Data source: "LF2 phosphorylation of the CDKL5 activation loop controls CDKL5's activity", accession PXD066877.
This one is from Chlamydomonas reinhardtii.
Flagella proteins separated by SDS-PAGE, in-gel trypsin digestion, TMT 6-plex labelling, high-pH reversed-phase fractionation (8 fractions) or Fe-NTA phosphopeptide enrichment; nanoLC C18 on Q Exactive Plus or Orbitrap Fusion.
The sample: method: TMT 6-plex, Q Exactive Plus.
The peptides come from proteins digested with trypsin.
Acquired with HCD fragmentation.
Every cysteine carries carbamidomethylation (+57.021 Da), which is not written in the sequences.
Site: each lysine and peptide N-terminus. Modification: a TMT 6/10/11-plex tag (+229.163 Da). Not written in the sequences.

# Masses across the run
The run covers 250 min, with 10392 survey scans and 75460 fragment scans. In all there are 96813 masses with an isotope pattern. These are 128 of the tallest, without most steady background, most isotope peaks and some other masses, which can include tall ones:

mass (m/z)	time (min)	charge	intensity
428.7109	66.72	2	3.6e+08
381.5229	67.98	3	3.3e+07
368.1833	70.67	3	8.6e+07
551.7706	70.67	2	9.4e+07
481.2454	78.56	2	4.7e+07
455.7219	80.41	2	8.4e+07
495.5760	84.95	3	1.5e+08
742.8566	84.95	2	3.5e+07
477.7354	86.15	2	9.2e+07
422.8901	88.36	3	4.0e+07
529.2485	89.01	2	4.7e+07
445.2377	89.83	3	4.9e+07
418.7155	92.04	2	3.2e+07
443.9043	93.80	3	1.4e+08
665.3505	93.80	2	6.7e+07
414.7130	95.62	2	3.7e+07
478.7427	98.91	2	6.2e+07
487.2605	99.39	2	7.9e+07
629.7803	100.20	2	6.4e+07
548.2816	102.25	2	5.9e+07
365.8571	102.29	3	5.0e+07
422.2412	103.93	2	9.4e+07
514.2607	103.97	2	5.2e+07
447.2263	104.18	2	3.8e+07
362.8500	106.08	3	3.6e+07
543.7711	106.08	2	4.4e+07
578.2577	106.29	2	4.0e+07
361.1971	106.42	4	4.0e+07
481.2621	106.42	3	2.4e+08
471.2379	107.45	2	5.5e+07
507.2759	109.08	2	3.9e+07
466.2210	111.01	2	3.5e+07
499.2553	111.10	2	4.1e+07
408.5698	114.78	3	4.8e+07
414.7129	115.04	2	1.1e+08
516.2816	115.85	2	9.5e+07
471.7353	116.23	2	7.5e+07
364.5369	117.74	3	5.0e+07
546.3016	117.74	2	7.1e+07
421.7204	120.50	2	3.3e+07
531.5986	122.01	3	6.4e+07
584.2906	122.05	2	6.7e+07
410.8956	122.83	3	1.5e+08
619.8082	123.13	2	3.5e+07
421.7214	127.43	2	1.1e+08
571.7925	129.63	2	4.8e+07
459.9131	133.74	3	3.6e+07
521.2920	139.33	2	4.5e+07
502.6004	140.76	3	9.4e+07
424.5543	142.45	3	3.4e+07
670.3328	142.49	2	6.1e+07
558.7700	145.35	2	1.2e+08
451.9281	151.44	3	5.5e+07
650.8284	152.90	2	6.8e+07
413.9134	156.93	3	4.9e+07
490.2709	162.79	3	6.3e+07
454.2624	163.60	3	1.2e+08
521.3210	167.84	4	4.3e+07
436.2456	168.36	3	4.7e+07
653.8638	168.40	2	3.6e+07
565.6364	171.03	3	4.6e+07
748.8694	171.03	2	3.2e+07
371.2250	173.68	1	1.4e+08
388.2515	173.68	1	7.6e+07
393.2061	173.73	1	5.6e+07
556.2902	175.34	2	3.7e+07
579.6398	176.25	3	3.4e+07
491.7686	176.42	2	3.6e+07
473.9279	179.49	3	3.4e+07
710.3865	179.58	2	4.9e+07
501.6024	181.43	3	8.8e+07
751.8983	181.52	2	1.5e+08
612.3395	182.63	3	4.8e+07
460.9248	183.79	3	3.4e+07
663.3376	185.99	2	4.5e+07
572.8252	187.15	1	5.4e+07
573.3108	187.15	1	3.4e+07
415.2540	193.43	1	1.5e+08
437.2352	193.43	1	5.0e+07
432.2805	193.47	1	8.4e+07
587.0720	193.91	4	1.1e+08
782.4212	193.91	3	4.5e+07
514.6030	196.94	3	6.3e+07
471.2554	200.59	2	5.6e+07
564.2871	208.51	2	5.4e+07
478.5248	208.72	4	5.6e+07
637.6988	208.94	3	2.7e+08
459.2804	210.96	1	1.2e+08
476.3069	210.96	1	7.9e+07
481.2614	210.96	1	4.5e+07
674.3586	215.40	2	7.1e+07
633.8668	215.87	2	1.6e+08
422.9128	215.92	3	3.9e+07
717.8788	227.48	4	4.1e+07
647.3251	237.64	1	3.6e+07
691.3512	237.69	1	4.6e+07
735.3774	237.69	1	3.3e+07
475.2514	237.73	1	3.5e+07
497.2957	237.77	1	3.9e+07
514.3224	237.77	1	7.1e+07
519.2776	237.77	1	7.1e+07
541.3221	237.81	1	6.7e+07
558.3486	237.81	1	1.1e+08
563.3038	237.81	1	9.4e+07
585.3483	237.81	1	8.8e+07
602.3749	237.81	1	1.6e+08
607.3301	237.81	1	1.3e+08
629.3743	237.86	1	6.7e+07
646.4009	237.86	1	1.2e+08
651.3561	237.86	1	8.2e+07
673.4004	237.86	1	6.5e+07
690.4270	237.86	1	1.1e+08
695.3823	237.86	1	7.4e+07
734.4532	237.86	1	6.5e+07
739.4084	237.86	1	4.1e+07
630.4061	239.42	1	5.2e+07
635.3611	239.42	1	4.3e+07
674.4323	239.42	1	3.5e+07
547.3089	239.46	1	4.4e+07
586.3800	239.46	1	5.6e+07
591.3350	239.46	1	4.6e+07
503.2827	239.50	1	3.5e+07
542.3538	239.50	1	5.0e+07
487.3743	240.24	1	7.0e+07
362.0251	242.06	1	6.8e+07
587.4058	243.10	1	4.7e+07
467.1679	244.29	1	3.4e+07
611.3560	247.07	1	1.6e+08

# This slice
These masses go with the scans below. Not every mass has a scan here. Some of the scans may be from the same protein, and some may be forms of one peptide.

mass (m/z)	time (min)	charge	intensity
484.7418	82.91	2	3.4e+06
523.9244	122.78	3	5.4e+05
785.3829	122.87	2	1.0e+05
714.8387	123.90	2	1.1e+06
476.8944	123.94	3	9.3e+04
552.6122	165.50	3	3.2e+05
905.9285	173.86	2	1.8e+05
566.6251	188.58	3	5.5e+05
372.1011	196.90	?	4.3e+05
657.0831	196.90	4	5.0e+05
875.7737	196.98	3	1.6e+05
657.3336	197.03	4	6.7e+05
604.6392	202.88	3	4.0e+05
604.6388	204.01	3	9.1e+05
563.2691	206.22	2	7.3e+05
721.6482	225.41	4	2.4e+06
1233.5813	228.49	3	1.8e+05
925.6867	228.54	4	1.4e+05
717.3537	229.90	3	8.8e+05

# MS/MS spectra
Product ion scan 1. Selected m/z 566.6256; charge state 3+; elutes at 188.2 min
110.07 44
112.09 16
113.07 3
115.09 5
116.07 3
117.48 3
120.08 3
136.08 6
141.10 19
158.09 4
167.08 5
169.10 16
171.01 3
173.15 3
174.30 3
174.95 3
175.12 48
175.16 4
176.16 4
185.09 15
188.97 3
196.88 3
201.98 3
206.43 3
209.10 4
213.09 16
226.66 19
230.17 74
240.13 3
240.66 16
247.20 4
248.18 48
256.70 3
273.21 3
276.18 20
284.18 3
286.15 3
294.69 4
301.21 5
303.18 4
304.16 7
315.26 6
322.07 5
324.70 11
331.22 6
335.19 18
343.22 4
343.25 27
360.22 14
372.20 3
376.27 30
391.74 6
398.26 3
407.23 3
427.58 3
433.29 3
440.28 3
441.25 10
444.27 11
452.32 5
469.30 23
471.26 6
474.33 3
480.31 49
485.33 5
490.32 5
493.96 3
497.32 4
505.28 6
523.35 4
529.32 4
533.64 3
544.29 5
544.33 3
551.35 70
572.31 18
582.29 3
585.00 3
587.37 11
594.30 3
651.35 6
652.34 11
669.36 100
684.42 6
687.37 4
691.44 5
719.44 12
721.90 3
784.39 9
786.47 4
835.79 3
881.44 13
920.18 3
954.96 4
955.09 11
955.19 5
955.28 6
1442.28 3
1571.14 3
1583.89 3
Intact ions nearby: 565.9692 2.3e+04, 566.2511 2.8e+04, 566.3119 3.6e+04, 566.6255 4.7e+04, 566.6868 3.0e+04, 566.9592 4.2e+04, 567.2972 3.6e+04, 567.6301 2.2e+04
Peptide: LHAPAPDPTVS(ph)QR (0.90); else LHAPAPDPT(ph)VSQR (0.05)
Same sequence; the site is what is uncertain.
Marked peaks for the first candidate: immonium H 110.07, immonium R-NH3 112.09, int. AP-CO 141.10, y(1)-NH3 158.09, int. AP 169.10, y(1) 175.12, int. PD-CO 185.09, int. HA 209.10, int. PD 213.09, cleaved tag 230.17, int. APA 240.13, b(2)++ 240.66, b(3)++ 276.18, y(2)-NH3 286.15, y(2) 303.18, a(1) 315.26, b(4)++ 324.70, y(6)-H3PO4++ 335.19, b(1) 343.25, b(5)++ 360.22, y(3)-H3PO4 372.20, a(2) 452.32, y(4)-H3PO4 471.26, b(2) 480.31, a(3) 523.35, b(3) 551.35, y(5)-H3PO4 572.31, y(6)-H3PO4 669.36, a(5) 691.44, b(5) 719.44, y(7)-H3PO4 784.39, y(8)-H3PO4 881.44

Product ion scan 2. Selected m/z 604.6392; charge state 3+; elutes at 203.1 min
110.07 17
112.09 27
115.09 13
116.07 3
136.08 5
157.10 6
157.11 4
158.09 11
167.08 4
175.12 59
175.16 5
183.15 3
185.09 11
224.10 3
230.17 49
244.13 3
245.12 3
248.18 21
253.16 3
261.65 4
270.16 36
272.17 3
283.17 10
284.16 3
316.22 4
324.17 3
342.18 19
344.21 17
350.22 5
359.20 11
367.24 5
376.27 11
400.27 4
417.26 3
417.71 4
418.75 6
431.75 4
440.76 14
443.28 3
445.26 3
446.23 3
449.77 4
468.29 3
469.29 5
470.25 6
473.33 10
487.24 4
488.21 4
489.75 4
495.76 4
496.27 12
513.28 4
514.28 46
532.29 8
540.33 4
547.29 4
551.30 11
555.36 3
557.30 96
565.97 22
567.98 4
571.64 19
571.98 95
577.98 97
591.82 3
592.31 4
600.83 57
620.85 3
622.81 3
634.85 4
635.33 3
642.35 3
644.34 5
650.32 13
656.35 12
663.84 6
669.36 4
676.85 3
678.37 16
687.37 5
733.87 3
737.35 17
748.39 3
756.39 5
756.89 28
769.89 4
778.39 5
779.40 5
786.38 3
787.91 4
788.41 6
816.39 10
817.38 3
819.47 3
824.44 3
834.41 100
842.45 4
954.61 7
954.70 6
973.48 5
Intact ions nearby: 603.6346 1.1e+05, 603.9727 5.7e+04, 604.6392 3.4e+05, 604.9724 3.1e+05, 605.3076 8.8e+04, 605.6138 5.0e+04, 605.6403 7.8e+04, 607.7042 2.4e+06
Peptide: NTS(ph)PLRPSGFSPSR (0.99)
Marked peaks: immonium R-NH3 112.09, int. PS-CO 157.10, y(1)-H2O 157.11, y(1)-NH3 158.09, int. PS-H2O 167.08, y(1) 175.12, int. PS 185.09, cleaved tag 230.17, y(2)-NH3 245.12, a(1) 316.22, y(3)-NH3 342.18, b(1) 344.21, y(3) 359.20, int. PLR 367.24, a(2) 417.26, y(8)++ 417.71, b(6)-H3PO4++ 440.76, b(2) 445.26, y(4) 446.23, y(9)-NH3++ 487.24, b(6)++ 489.75, y(9)++ 495.76, b(3)-H3PO4 514.28, precursor-H3PO4+++ 571.98, y(11)-H2O++ 591.82, y(11)-NH3++ 592.31, y(11)++ 600.83, b(10)-H3PO4++ 634.85, y(12)-H3PO4++ 635.33, y(6) 650.32, b(11)-H3PO4++ 678.37, y(7) 737.35, y(8)-H2O 816.39, y(8)-NH3 817.38, y(8) 834.41, y(9)-NH3 973.48

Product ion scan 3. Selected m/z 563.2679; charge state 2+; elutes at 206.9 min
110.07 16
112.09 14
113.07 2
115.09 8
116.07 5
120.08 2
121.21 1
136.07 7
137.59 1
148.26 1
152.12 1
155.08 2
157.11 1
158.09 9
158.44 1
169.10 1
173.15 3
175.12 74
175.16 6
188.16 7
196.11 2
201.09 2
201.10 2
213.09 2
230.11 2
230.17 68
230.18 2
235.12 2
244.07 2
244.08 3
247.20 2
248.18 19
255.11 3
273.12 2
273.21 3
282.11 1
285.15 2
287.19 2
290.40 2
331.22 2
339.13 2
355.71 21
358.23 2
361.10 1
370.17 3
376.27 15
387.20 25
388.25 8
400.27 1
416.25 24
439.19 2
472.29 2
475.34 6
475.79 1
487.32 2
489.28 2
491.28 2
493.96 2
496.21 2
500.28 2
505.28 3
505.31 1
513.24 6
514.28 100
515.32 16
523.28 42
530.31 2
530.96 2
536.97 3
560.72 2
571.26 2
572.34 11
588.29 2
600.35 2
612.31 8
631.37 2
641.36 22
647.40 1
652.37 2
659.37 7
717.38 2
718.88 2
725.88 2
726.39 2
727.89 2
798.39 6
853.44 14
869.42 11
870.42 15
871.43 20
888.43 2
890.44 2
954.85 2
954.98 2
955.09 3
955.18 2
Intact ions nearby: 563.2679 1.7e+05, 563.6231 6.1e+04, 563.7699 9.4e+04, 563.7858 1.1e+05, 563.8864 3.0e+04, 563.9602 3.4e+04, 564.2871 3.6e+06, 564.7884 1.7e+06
Peptide: WVGS(ph)PDR (0.90)
Marked peaks: immonium R-NH3 112.09, y(1)-H2O 157.11, y(1)-NH3 158.09, y(1) 175.12, int. PD 213.09, cleaved tag 230.17, y(2)-NH3 273.12, y(3)-NH3 370.17, y(3) 387.20, a(1) 388.25, b(1) 416.25, a(2) 487.32, y(5)-H3PO4 513.24, precursor-H3PO4++ 514.28, b(2) 515.32, b(3) 572.34, y(6)-H3PO4 612.31, b(4)-H3PO4 641.36, b(6)-H3PO4 853.44

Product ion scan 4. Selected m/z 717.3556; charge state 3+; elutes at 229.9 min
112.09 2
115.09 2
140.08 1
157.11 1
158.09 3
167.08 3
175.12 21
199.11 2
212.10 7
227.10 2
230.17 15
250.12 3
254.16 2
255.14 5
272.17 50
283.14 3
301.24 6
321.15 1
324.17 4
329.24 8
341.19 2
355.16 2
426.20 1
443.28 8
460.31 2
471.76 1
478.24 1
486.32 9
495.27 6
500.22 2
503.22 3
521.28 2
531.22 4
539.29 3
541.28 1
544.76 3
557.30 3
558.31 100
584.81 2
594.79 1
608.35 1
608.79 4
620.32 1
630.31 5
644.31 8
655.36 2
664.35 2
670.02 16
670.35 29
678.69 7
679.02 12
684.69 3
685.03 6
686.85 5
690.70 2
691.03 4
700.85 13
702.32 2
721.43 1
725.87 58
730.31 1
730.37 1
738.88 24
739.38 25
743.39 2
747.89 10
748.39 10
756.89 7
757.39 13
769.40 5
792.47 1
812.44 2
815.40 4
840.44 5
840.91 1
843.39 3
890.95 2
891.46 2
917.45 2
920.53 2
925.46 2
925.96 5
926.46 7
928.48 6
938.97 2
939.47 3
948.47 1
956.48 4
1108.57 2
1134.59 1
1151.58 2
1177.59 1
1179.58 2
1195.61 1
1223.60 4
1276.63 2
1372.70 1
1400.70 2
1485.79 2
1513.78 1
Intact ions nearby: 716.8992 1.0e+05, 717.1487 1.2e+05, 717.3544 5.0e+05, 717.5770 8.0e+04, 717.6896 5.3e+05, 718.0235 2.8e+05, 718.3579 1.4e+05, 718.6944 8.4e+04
Peptide: unknown

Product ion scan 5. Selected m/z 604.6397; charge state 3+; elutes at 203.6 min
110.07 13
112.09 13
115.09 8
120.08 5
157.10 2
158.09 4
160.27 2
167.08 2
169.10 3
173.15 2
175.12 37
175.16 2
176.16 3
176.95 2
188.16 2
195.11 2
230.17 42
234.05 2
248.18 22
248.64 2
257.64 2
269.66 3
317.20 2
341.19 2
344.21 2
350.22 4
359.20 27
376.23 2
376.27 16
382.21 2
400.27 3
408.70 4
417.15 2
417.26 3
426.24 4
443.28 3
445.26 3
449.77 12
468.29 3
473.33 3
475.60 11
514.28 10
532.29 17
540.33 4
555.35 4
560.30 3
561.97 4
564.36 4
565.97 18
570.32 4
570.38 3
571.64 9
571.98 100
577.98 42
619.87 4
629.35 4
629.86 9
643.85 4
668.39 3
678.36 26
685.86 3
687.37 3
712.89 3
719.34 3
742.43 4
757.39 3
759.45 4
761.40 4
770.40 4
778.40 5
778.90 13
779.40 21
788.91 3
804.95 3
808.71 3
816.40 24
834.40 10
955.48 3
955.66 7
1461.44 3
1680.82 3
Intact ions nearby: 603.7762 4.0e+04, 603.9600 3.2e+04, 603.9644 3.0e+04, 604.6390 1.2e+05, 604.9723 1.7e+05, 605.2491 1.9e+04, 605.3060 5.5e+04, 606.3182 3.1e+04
Same precursor as scan 2. A modification may sit on another residue here, which would move the fragments between the two sites. The peaks in common include scan 2's b(1), b(2), y(1) and y(3).
Peptide: NTSPLRPSGFS(ph)PSR (0.98)
Marked peaks: immonium R-NH3 112.09, immonium F 120.08, y(1)-NH3 158.09, y(1) 175.12, cleaved tag 230.17, y(3)-H2O 341.19, b(1) 344.21, y(3) 359.20, y(8)-H3PO4++ 408.70, a(2) 417.26, b(2) 445.26, b(6)++ 449.77, b(3)-H2O 514.28, b(3) 532.29, b(9)++ 570.32, precursor-H3PO4+++ 571.98, b(4) 629.35, b(10)++ 643.85, b(11)-H3PO4++ 678.36, y(13)-H3PO4++ 685.86, y(7)-H3PO4 719.34, b(5) 742.43, b(13)-H3PO4++ 770.40, y(8)-H3PO4 816.40

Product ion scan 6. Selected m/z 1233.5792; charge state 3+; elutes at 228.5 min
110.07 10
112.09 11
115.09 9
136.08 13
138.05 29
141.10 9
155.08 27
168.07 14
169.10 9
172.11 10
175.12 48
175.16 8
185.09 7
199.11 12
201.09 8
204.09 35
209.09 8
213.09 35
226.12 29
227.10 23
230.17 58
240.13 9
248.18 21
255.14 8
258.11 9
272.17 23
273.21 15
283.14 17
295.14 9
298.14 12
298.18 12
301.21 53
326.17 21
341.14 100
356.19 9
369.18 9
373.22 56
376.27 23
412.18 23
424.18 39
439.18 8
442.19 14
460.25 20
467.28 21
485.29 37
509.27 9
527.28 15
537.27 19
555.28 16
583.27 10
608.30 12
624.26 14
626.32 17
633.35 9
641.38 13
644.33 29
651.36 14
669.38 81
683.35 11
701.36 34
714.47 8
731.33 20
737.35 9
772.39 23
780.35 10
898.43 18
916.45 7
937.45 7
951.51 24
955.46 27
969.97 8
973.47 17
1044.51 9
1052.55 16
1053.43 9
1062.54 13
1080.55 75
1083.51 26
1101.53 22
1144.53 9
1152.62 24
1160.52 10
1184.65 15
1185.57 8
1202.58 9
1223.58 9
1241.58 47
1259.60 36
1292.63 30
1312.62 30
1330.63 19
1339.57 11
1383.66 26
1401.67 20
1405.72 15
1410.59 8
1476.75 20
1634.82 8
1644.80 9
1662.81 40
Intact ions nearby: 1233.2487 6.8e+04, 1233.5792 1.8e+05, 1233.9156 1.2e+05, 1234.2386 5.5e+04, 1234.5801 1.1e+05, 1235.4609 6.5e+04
Peptide: APSPSPGQEPDIAGEPGADT(ph)LAAGTGAGGSAGPSSPTR at M+1 (0.90); else APSPSPGQEPDIAGEPGADTLAAGT(ph)GAGGSAGPSSPTR at M+1 (0.05)
Same sequence; the site is what is uncertain.
Marked peaks for the first candidate: immonium R-NH3 112.09, int. PG 155.08, y(1) 175.12, int. PS 185.09, int. PT 199.11, int. EP-H2O 209.09, int. PD 213.09, int. PGA 226.12, int. EP 227.10, cleaved tag 230.17, int. QE 258.11, a(1) 273.21, int. PGQ 283.14, b(1) 301.21, int. PDI 326.17, int. GEPG 341.14, y(3)-NH3 356.19, int. PSPS 369.18, y(3) 373.22, int. PGQE 412.18, y(4) 460.25, b(3)-H2O 467.28, b(3) 485.29, int. PDIAGE 583.27, int. PGQEPD 624.26, y(6)-H2O 626.32, a(5) 641.38, y(6) 644.33, b(5)-H2O 651.36, b(5) 669.38, y(7)-H2O 683.35, y(7) 701.36, y(8) 772.39, y(10)-H2O 898.43, y(10) 916.45, b(8) 951.51, y(11)-H2O 955.46, y(11) 973.47, y(12) 1044.51, a(9) 1052.55, b(9)-H2O 1062.54, b(9) 1080.55, y(13)-H2O 1083.51, y(13) 1101.53, y(14) 1202.58, y(15)-H2O 1241.58, y(15) 1259.60, b(11) 1292.63, y(16)-H2O 1312.62, y(16) 1330.63, y(17)-H2O 1383.66, y(17) 1401.67, b(12) 1405.72, b(13) 1476.75, a(15) 1634.82, b(15)-H2O 1644.80, b(15) 1662.81

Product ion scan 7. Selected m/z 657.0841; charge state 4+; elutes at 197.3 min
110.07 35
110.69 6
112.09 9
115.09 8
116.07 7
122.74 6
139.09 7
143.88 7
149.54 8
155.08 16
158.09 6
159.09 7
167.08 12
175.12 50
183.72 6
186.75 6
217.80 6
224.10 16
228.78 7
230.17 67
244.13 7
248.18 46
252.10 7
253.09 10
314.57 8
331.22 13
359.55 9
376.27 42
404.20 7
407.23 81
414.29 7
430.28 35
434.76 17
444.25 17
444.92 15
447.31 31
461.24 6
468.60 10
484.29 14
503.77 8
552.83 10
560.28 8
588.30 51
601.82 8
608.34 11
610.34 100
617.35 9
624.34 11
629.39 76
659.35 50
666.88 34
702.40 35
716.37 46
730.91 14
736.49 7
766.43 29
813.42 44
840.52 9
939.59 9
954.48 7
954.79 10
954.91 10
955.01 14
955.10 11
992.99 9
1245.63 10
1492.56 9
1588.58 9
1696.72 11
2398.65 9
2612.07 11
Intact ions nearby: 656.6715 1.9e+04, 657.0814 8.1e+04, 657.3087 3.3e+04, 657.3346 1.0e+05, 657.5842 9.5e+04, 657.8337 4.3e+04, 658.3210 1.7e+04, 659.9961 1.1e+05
Peptide: RPSGLQVHDLAGANS(ph)PGAGSPATR (0.98)
Marked peaks: immonium H 110.07, immonium R-NH3 112.09, int. PG 155.08, y(1)-NH3 158.09, y(1) 175.12, cleaved tag 230.17, int. HD 253.09, b(9)+++ 407.23, b(6)++ 434.76, y(4) 444.25, b(10)+++ 444.92, b(11)+++ 468.60, b(7)++ 484.29, b(8)++ 552.83, y(6) 588.30, b(9)-NH3++ 601.82, b(9)++ 610.34, y(7) 659.35, b(10)++ 666.88, b(11)++ 702.40, y(8) 716.37, b(12)++ 730.91, b(13)++ 766.43, y(9) 813.42

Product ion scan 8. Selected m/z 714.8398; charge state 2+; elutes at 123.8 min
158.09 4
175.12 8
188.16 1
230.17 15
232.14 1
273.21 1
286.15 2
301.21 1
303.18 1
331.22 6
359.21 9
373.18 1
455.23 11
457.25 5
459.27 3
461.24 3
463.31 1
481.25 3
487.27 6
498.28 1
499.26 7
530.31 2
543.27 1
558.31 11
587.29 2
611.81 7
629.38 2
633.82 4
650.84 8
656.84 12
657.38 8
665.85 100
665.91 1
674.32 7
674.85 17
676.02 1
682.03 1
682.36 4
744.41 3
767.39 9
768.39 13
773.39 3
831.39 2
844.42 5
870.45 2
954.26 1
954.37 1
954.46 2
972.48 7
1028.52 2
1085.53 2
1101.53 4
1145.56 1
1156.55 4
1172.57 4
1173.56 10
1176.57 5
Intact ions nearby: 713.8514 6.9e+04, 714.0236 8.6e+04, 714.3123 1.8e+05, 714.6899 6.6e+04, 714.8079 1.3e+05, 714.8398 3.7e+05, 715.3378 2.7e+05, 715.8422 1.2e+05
Peptide: EQAVSGS(ph)ASGAR (0.95)
Marked peaks: y(1)-NH3 158.09, y(1) 175.12, cleaved tag 230.17, y(3)-NH3 286.15, y(3) 303.18, a(1) 331.22, b(1) 359.21, y(4)-NH3 373.18, a(2) 459.27, y(5) 461.24, b(2) 487.27, a(3) 530.31, b(3) 558.31, y(7)-H3PO4 587.29, a(4) 629.38, b(4) 657.38, precursor-H3PO4++ 665.85, y(8)-H3PO4 674.32, b(5) 744.41, y(9)-H3PO4 773.39, y(10)-H3PO4 844.42, b(7)-H3PO4 870.45, y(11)-H3PO4 972.48, b(9)-H3PO4 1028.52, b(10)-H3PO4 1085.53

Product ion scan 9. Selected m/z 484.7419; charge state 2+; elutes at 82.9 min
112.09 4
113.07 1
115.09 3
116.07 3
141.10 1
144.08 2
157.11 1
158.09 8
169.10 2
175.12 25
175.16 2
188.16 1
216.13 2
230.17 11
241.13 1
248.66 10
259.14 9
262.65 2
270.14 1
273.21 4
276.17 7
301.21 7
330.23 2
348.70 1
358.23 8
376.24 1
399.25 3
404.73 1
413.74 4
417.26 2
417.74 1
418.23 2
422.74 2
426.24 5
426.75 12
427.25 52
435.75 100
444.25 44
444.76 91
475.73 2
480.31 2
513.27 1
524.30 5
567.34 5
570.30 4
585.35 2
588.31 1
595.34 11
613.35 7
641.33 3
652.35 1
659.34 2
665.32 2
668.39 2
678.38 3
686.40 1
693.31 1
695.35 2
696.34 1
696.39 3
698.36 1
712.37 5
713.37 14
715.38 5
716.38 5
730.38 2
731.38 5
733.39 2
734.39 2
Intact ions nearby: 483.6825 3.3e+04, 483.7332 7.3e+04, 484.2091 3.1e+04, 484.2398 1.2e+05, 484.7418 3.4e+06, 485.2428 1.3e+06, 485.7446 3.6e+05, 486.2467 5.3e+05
Peptide: AGS(ph)PATR (0.99)
Marked peaks: immonium R-NH3 112.09, int. PA-CO 141.10, y(1)-H2O 157.11, y(1)-NH3 158.09, int. PA 169.10, y(1) 175.12, cleaved tag 230.17, y(2)-NH3 259.14, int. PAT 270.14, a(1) 273.21, y(2) 276.17, b(1) 301.21, a(2) 330.23, b(2) 358.23, y(4)-H2O 426.24, b(3)-H3PO4 427.25, precursor-H3PO4++ 435.75, y(4) 444.25, precursor-H2O++ 475.73, y(5)-H3PO4 513.27, b(4)-H3PO4 524.30, y(6)-H3PO4 570.30, b(5)-H3PO4 595.34, a(5) 665.32, b(5) 693.31, b(6)-H3PO4 696.39

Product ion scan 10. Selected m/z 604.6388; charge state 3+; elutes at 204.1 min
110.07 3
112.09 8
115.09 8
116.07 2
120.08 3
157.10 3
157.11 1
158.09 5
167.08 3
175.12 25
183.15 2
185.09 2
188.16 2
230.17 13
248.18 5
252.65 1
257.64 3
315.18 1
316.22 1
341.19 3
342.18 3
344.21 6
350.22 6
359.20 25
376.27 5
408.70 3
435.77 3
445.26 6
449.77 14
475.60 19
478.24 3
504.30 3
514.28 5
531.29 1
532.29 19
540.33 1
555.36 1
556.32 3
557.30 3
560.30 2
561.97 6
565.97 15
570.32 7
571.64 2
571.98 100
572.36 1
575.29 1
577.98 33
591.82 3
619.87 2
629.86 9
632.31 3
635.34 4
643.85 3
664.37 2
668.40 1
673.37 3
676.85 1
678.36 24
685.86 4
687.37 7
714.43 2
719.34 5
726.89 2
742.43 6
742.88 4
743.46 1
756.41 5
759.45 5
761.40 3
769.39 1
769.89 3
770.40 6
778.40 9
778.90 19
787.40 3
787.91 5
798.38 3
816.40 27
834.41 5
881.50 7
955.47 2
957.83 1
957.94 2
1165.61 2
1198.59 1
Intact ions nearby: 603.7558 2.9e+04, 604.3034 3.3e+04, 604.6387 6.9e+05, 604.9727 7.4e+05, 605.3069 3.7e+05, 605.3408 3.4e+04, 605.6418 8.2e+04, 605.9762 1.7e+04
The same precursor as scan 2. A modification may sit on another residue here, which would move the fragments between the two sites. Shared peaks include scan 2's b(1), b(2), y(1) and y(3).
Peptide: NTSPLRPSGFS(ph)PSR (0.99)
Marked peaks: immonium R-NH3 112.09, immonium F 120.08, int. SP-CO 157.10, y(1)-H2O 157.11, y(1)-NH3 158.09, int. SP-H2O 167.08, y(1) 175.12, int. SP 185.09, cleaved tag 230.17, a(1) 316.22, y(3)-H2O 341.19, y(3)-NH3 342.18, b(1) 344.21, y(3) 359.20, y(8)-H3PO4++ 408.70, b(2) 445.26, b(6)++ 449.77, a(3) 504.30, b(3)-H2O 514.28, b(3) 532.29, b(9)++ 570.32, precursor-H3PO4+++ 571.98, y(5)-H3PO4 575.29, y(11)-H3PO4++ 591.82, y(6)-H3PO4 632.31, b(10)-NH3++ 635.34, b(10)++ 643.85, b(11)-H3PO4++ 678.36, y(13)-H3PO4++ 685.86, a(5) 714.43, y(7)-H3PO4 719.34, b(12)-H3PO4++ 726.89, b(5) 742.43, y(8)-H3PO4 816.40, b(6)-NH3 881.50

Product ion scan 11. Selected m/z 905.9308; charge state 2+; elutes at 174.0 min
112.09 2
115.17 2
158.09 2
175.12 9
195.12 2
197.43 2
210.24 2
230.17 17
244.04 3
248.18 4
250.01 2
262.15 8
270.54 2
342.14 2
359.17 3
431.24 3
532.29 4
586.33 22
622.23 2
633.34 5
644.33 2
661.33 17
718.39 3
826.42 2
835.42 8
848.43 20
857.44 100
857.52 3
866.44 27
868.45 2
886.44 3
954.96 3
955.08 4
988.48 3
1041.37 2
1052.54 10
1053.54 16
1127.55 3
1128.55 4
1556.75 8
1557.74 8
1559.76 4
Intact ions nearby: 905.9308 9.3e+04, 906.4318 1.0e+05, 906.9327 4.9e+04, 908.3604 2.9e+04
Peptide: SGGTEPGATAS(ph)PLNSR (0.80); else SGGTEPGAT(ph)ASPLNSR (0.10)
Same sequence; the site is what is uncertain.
Marked peaks for the first candidate: immonium R-NH3 112.09, y(1)-NH3 158.09, y(1) 175.12, cleaved tag 230.17, y(2) 262.15, y(3)-NH3 359.17, b(3) 431.24, b(4) 532.29, y(5) 586.33, a(5) 633.34, b(5) 661.33, b(8) 886.44, y(11)-H3PO4 1052.54, b(11)-H3PO4 1127.55, b(11)-H3PO4 isotope 1128.55

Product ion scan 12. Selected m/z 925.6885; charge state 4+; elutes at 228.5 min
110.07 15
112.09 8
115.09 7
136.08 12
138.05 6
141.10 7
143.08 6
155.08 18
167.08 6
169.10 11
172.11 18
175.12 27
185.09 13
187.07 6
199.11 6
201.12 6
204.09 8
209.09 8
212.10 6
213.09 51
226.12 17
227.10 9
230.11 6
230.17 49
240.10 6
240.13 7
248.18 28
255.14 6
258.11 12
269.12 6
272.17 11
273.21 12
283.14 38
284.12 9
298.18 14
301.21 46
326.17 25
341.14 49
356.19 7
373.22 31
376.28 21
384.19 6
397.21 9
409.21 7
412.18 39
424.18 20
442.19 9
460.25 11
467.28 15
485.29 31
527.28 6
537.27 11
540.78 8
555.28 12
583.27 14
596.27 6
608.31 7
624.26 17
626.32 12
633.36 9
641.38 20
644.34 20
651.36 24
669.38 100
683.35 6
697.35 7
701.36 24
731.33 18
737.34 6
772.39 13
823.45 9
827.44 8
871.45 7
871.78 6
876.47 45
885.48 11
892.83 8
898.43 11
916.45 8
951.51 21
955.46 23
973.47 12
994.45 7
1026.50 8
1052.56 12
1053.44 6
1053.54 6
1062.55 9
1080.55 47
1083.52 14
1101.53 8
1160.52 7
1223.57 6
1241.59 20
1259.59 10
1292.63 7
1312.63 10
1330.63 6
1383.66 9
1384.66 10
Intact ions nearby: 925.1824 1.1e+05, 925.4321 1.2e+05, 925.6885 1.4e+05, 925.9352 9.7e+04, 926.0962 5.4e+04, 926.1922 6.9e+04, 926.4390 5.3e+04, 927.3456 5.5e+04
Peptide: APSPSPGQEPDIAGEPGADTLAAGTGAGGS(ph)AGPSSPTR at M+2 (0.85); else APSPSPGQEPDIAGEPGADTLAAGT(ph)GAGGSAGPSSPTR at M+2 (0.05); else APSPSPGQEPDIAGEPGADT(ph)LAAGTGAGGSAGPSSPTR at M+2 (0.05)
Same sequence; the site is what is uncertain.
Marked peaks for the first candidate: immonium R-NH3 112.09, y(1) 175.12, int. AGT-H2O 212.10, int. PGA 226.12, int. AGT 230.11, cleaved tag 230.17, int. AGE-H2O 240.10, int. AGE 258.11, a(1) 273.21, int. PGQ 283.14, int. GEP 284.12, b(1) 301.21, int. PDI 326.17, int. GEPG 341.14, y(3)-NH3 356.19, y(3) 373.22, int. PDIA 397.21, int. PGQE 412.18, int. PGADT 442.19, y(4) 460.25, b(3)-H2O 467.28, b(3) 485.29, int. PGADTL 555.28, int. PDIAGE 583.27, int. PSPGQE 596.27, int. PGQEPD 624.26, a(5) 641.38, y(6) 644.34, b(5)-H2O 651.36, b(5) 669.38, y(7)-H2O 683.35, y(7) 701.36, y(8) 772.39, b(7) 823.45, y(10)-H3PO4 898.43, b(8) 951.51, y(11)-H3PO4 955.46, y(12)-H3PO4 1026.50, a(9) 1052.56, y(11) 1053.44, b(9)-H2O 1062.55, b(9) 1080.55, y(13)-H3PO4 1083.52, y(15)-H3PO4 1241.59, b(11) 1292.63, y(16)-H3PO4 1312.63, y(17)-H3PO4 1383.66, y(17)-H3PO4 isotope 1384.66

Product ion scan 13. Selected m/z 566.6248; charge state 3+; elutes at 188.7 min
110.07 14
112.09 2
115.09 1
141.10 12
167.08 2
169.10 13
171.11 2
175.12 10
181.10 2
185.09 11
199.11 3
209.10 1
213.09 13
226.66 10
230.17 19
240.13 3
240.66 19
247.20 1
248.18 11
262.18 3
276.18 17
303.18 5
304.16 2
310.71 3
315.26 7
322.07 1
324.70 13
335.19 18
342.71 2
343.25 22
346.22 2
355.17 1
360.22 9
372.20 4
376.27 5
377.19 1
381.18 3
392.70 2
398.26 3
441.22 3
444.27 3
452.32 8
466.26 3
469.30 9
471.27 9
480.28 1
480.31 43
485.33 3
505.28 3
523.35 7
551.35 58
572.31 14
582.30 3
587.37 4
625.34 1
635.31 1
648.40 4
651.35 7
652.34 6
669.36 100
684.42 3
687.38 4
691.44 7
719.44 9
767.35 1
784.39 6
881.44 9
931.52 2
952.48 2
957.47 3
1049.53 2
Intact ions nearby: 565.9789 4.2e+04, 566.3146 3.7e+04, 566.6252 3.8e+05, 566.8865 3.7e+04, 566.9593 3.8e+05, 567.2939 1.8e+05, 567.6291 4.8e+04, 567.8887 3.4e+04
Same precursor as scan 1. Shared peaks include scan 1's b(2)++, b(3), b(3)++, b(4)++, b(5), b(5)++, y(1) and y(2).
Peptide: LHAPAPDPTVS(ph)QR (0.98)
Marked peaks: immonium H 110.07, immonium R-NH3 112.09, int. AP-CO 141.10, int. AP 169.10, int. PT-CO 171.11, y(1) 175.12, int. PT-H2O 181.10, int. PD-CO 185.09, int. PT 199.11, int. HA 209.10, int. PD 213.09, cleaved tag 230.17, int. APA 240.13, b(2)++ 240.66, b(3)++ 276.18, y(2) 303.18, a(1) 315.26, b(4)++ 324.70, y(6)-H3PO4++ 335.19, b(1) 343.25, b(5)++ 360.22, y(3)-H3PO4 372.20, int. HAPA 377.19, int. PAPD 381.18, y(7)-H3PO4++ 392.70, y(8)-H3PO4++ 441.22, a(2) 452.32, b(7)++ 466.26, y(4)-H3PO4 471.27, b(2) 480.31, a(3) 523.35, b(3) 551.35, y(5)-H3PO4 572.31, b(4) 648.40, y(6)-H3PO4 669.36, a(5) 691.44, b(5) 719.44, y(7)-H3PO4 784.39, y(8)-H3PO4 881.44, b(7) 931.52, y(9)-H3PO4 952.48, y(10)-H3PO4 1049.53

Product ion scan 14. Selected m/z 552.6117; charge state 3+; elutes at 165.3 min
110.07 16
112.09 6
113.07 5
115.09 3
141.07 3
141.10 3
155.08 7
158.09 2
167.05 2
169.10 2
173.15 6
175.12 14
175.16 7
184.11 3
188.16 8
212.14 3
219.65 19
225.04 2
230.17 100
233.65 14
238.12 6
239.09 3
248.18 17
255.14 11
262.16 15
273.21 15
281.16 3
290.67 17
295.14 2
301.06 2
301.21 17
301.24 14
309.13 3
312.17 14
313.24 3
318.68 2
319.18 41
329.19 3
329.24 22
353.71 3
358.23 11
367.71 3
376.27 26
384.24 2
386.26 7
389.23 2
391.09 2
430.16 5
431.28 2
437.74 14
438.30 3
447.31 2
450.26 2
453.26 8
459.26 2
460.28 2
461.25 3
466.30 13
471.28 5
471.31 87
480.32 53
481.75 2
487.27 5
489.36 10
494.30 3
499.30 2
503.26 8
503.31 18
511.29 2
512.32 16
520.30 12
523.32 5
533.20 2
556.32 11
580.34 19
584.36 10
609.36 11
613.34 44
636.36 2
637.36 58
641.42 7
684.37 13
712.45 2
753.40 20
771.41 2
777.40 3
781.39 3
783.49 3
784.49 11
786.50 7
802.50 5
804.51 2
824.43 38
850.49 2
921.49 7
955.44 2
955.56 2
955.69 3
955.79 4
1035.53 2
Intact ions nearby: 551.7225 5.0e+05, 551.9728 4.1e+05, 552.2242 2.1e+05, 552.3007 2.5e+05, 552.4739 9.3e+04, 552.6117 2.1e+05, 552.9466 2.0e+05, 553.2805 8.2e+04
Peptide: VHGGGPAS(ph)AGGGLGPR (0.99)
Marked peaks: immonium H 110.07, immonium R-NH3 112.09, int. PA-CO 141.10, int. GP 155.08, y(1)-NH3 158.09, int. PA 169.10, y(1) 175.12, cleaved tag 230.17, b(2)++ 233.65, y(2)-NH3 255.14, b(3)++ 262.16, b(4)++ 290.67, a(1) 301.24, int. HGGG 309.13, y(3)-NH3 312.17, b(5)++ 319.18, y(3) 329.19, b(1) 329.24, b(6)++ 367.71, b(8)-H3PO4++ 437.74, a(2) 438.30, y(11)-H3PO4++ 461.25, b(2) 466.30, y(5) 499.30, b(3) 523.32, y(6) 556.32, b(4) 580.34, a(5) 609.36, y(7) 613.34, b(5) 637.36, y(8) 684.37, y(9)-H3PO4 753.40, y(10)-H3PO4 824.43, y(11)-H3PO4 921.49, y(13)-H3PO4 1035.53

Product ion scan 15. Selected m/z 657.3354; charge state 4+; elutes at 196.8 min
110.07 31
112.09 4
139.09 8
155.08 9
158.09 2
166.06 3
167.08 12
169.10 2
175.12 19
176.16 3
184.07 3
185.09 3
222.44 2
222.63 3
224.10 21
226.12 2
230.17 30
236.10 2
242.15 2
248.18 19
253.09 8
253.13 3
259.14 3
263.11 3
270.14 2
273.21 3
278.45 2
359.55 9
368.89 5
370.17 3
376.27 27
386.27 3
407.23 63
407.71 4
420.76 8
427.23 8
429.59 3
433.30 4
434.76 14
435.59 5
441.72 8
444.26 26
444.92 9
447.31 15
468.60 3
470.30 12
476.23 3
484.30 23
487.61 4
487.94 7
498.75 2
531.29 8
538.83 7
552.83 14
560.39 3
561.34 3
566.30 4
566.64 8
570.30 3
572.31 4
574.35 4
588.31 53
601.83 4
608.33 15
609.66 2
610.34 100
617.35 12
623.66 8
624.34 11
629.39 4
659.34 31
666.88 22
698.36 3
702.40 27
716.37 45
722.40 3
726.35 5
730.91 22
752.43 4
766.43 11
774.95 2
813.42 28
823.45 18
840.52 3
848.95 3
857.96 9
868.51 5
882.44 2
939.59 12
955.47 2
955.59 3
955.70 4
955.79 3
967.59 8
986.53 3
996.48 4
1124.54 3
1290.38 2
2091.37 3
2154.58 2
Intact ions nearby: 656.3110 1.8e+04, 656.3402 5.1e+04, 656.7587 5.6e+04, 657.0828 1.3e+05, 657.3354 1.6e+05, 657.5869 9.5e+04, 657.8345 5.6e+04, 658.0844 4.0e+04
Peptide: RPSGLQVHDLAGANS(ph)PGAGSPATR at M+1 (0.99)
Marked peaks: immonium H 110.07, immonium R-NH3 112.09, int. PG 155.08, y(1)-NH3 158.09, int. PS-H2O 167.08, int. PA 169.10, y(1) 175.12, int. PS 185.09, y(4)++ 222.63, int. PGA 226.12, cleaved tag 230.17, int. LQ 242.15, int. HD 253.09, y(2)-NH3 259.14, int. PAT 270.14, b(8)+++ 368.89, int. PGAGS 370.17, b(1) 386.27, b(9)+++ 407.23, y(4)-NH3 427.23, b(6)++ 434.76, y(10)-H3PO4++ 441.72, y(4) 444.26, b(10)+++ 444.92, b(11)+++ 468.60, b(7)++ 484.30, b(12)+++ 487.61, b(12)+++ isotope 487.94, y(11)-H3PO4++ 498.75, y(5) 531.29, b(8)++ 552.83, y(6)-H2O 570.30, y(6) 588.31, b(9)-NH3++ 601.83, b(9)++ 610.34, y(7) 659.34, b(10)++ 666.88, y(8)-H2O 698.36, b(11)++ 702.40, y(8) 716.37, b(12)-NH3++ 722.40, b(12)++ 730.91, b(13)++ 766.43, y(9) 813.42, b(14)++ 823.45, a(6) 840.52, b(15)-H3PO4++ 857.96, b(6) 868.51, y(10)-H3PO4 882.44, a(7) 939.59, b(16)++ 955.47, b(7) 967.59, y(11)-H3PO4 996.48, y(13)-H3PO4 1124.54

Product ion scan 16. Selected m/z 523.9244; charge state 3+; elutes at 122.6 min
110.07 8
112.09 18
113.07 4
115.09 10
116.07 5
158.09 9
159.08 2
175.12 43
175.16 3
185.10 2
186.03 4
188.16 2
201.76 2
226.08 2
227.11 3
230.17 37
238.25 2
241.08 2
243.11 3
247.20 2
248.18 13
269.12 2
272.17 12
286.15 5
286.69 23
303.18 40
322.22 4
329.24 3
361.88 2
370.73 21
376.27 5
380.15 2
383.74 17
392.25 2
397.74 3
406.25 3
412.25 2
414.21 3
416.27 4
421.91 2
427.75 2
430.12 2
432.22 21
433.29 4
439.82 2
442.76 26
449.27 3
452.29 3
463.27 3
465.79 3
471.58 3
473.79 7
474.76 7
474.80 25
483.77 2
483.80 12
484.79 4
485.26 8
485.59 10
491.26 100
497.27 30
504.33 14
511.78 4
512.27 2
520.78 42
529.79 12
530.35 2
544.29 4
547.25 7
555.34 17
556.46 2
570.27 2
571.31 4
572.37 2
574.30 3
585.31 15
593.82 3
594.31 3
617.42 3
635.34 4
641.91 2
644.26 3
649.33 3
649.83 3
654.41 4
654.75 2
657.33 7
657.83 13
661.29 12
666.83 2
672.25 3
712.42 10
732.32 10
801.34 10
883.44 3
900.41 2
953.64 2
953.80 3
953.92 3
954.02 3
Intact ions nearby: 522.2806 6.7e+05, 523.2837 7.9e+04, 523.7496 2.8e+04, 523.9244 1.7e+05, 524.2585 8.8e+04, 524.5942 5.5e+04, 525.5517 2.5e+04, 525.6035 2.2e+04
Peptide: VSRVS(ph)ANDEQR (0.99)
Marked peaks: immonium R-NH3 112.09, y(1)-NH3 158.09, y(1) 175.12, cleaved tag 230.17, y(2)-NH3 286.15, b(3)++ 286.69, y(2) 303.18, b(1) 329.24, b(5)-H3PO4++ 370.73, b(6)-H3PO4++ 406.25, y(3)-H2O 414.21, b(2) 416.27, y(3) 432.22, b(7)-H3PO4++ 463.27, precursor-H3PO4+++ 491.26, b(8)-H3PO4++ 520.78, y(4) 547.25, b(3)-NH3 555.34, b(3) 572.37, b(9)-H3PO4++ 585.31, y(5)-NH3 644.26, b(4)-NH3 654.41, y(5) 661.29, y(6) 732.32, y(7)-H3PO4 801.34, y(8)-H3PO4 900.41

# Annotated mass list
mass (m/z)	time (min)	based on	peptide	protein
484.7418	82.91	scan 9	AGS(ph)PATR	Uncharacterized protein (A0A2K3DAH4)
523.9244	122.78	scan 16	VSRVS(ph)ANDEQR	Uncharacterized protein (A0A2K3DAH4)
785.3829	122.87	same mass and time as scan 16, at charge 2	VSRVS(ph)ANDEQR	Uncharacterized protein (A0A2K3DAH4)
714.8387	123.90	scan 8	EQAVSGS(ph)ASGAR	Uncharacterized protein (A0A2K3DAH4)
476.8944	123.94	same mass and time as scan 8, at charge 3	EQAVSGS(ph)ASGAR	Uncharacterized protein (A0A2K3DAH4)
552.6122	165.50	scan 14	VHGGGPAS(ph)AGGGLGPR	Uncharacterized protein (A0A2K3DAH4)
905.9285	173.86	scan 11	SGGTEPGATAS(ph)PLNSR (site uncertain)	Uncharacterized protein (A0A2K3DAH4)
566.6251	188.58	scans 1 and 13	LHAPAPDPTVS(ph)QR	Uncharacterized protein (A0A2K3DAH4)
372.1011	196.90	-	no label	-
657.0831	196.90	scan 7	RPSGLQVHDLAGANS(ph)PGAGSPATR	Uncharacterized protein (A0A2K3DAH4)
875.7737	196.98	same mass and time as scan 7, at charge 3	RPSGLQVHDLAGANS(ph)PGAGSPATR	Uncharacterized protein (A0A2K3DAH4)
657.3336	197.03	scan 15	RPSGLQVHDLAGANS(ph)PGAGSPATR at M+1	Uncharacterized protein (A0A2K3DAH4)
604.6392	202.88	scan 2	NTS(ph)PLRPSGFSPSR	Uncharacterized protein (A0A2K3DAH4)
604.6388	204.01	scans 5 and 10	NTSPLRPSGFS(ph)PSR	Uncharacterized protein (A0A2K3DAH4)
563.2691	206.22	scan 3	WVGS(ph)PDR	Uncharacterized protein (A0A2K3DAH4)
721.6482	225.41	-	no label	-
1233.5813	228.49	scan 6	APSPSPGQEPDIAGEPGADT(ph)LAAGTGAGGSAGPSSPTR at M+1 (site uncertain)	Uncharacterized protein (A0A2K3DAH4)
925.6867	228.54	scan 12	APSPSPGQEPDIAGEPGADTLAAGTGAGGS(ph)AGPSSPTR at M+2 (site uncertain)	Uncharacterized protein (A0A2K3DAH4)
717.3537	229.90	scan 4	no label	-

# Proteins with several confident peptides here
- Scans 1, 2, 3, 5, 6, 7, 8, 9, 10, 11, 12, 13, 14, 15 and 16: 10 peptides of Uncharacterized protein (CHLRE_10g440550v5, A0A2K3DAH4). These scans cover residues 1564-1576, 1600-1615, 2207-2218, 2300-2323, 2519-2532, 2794-2804, 2807-2844, 2854-2860 and 3623-3638 of its 3892 residues.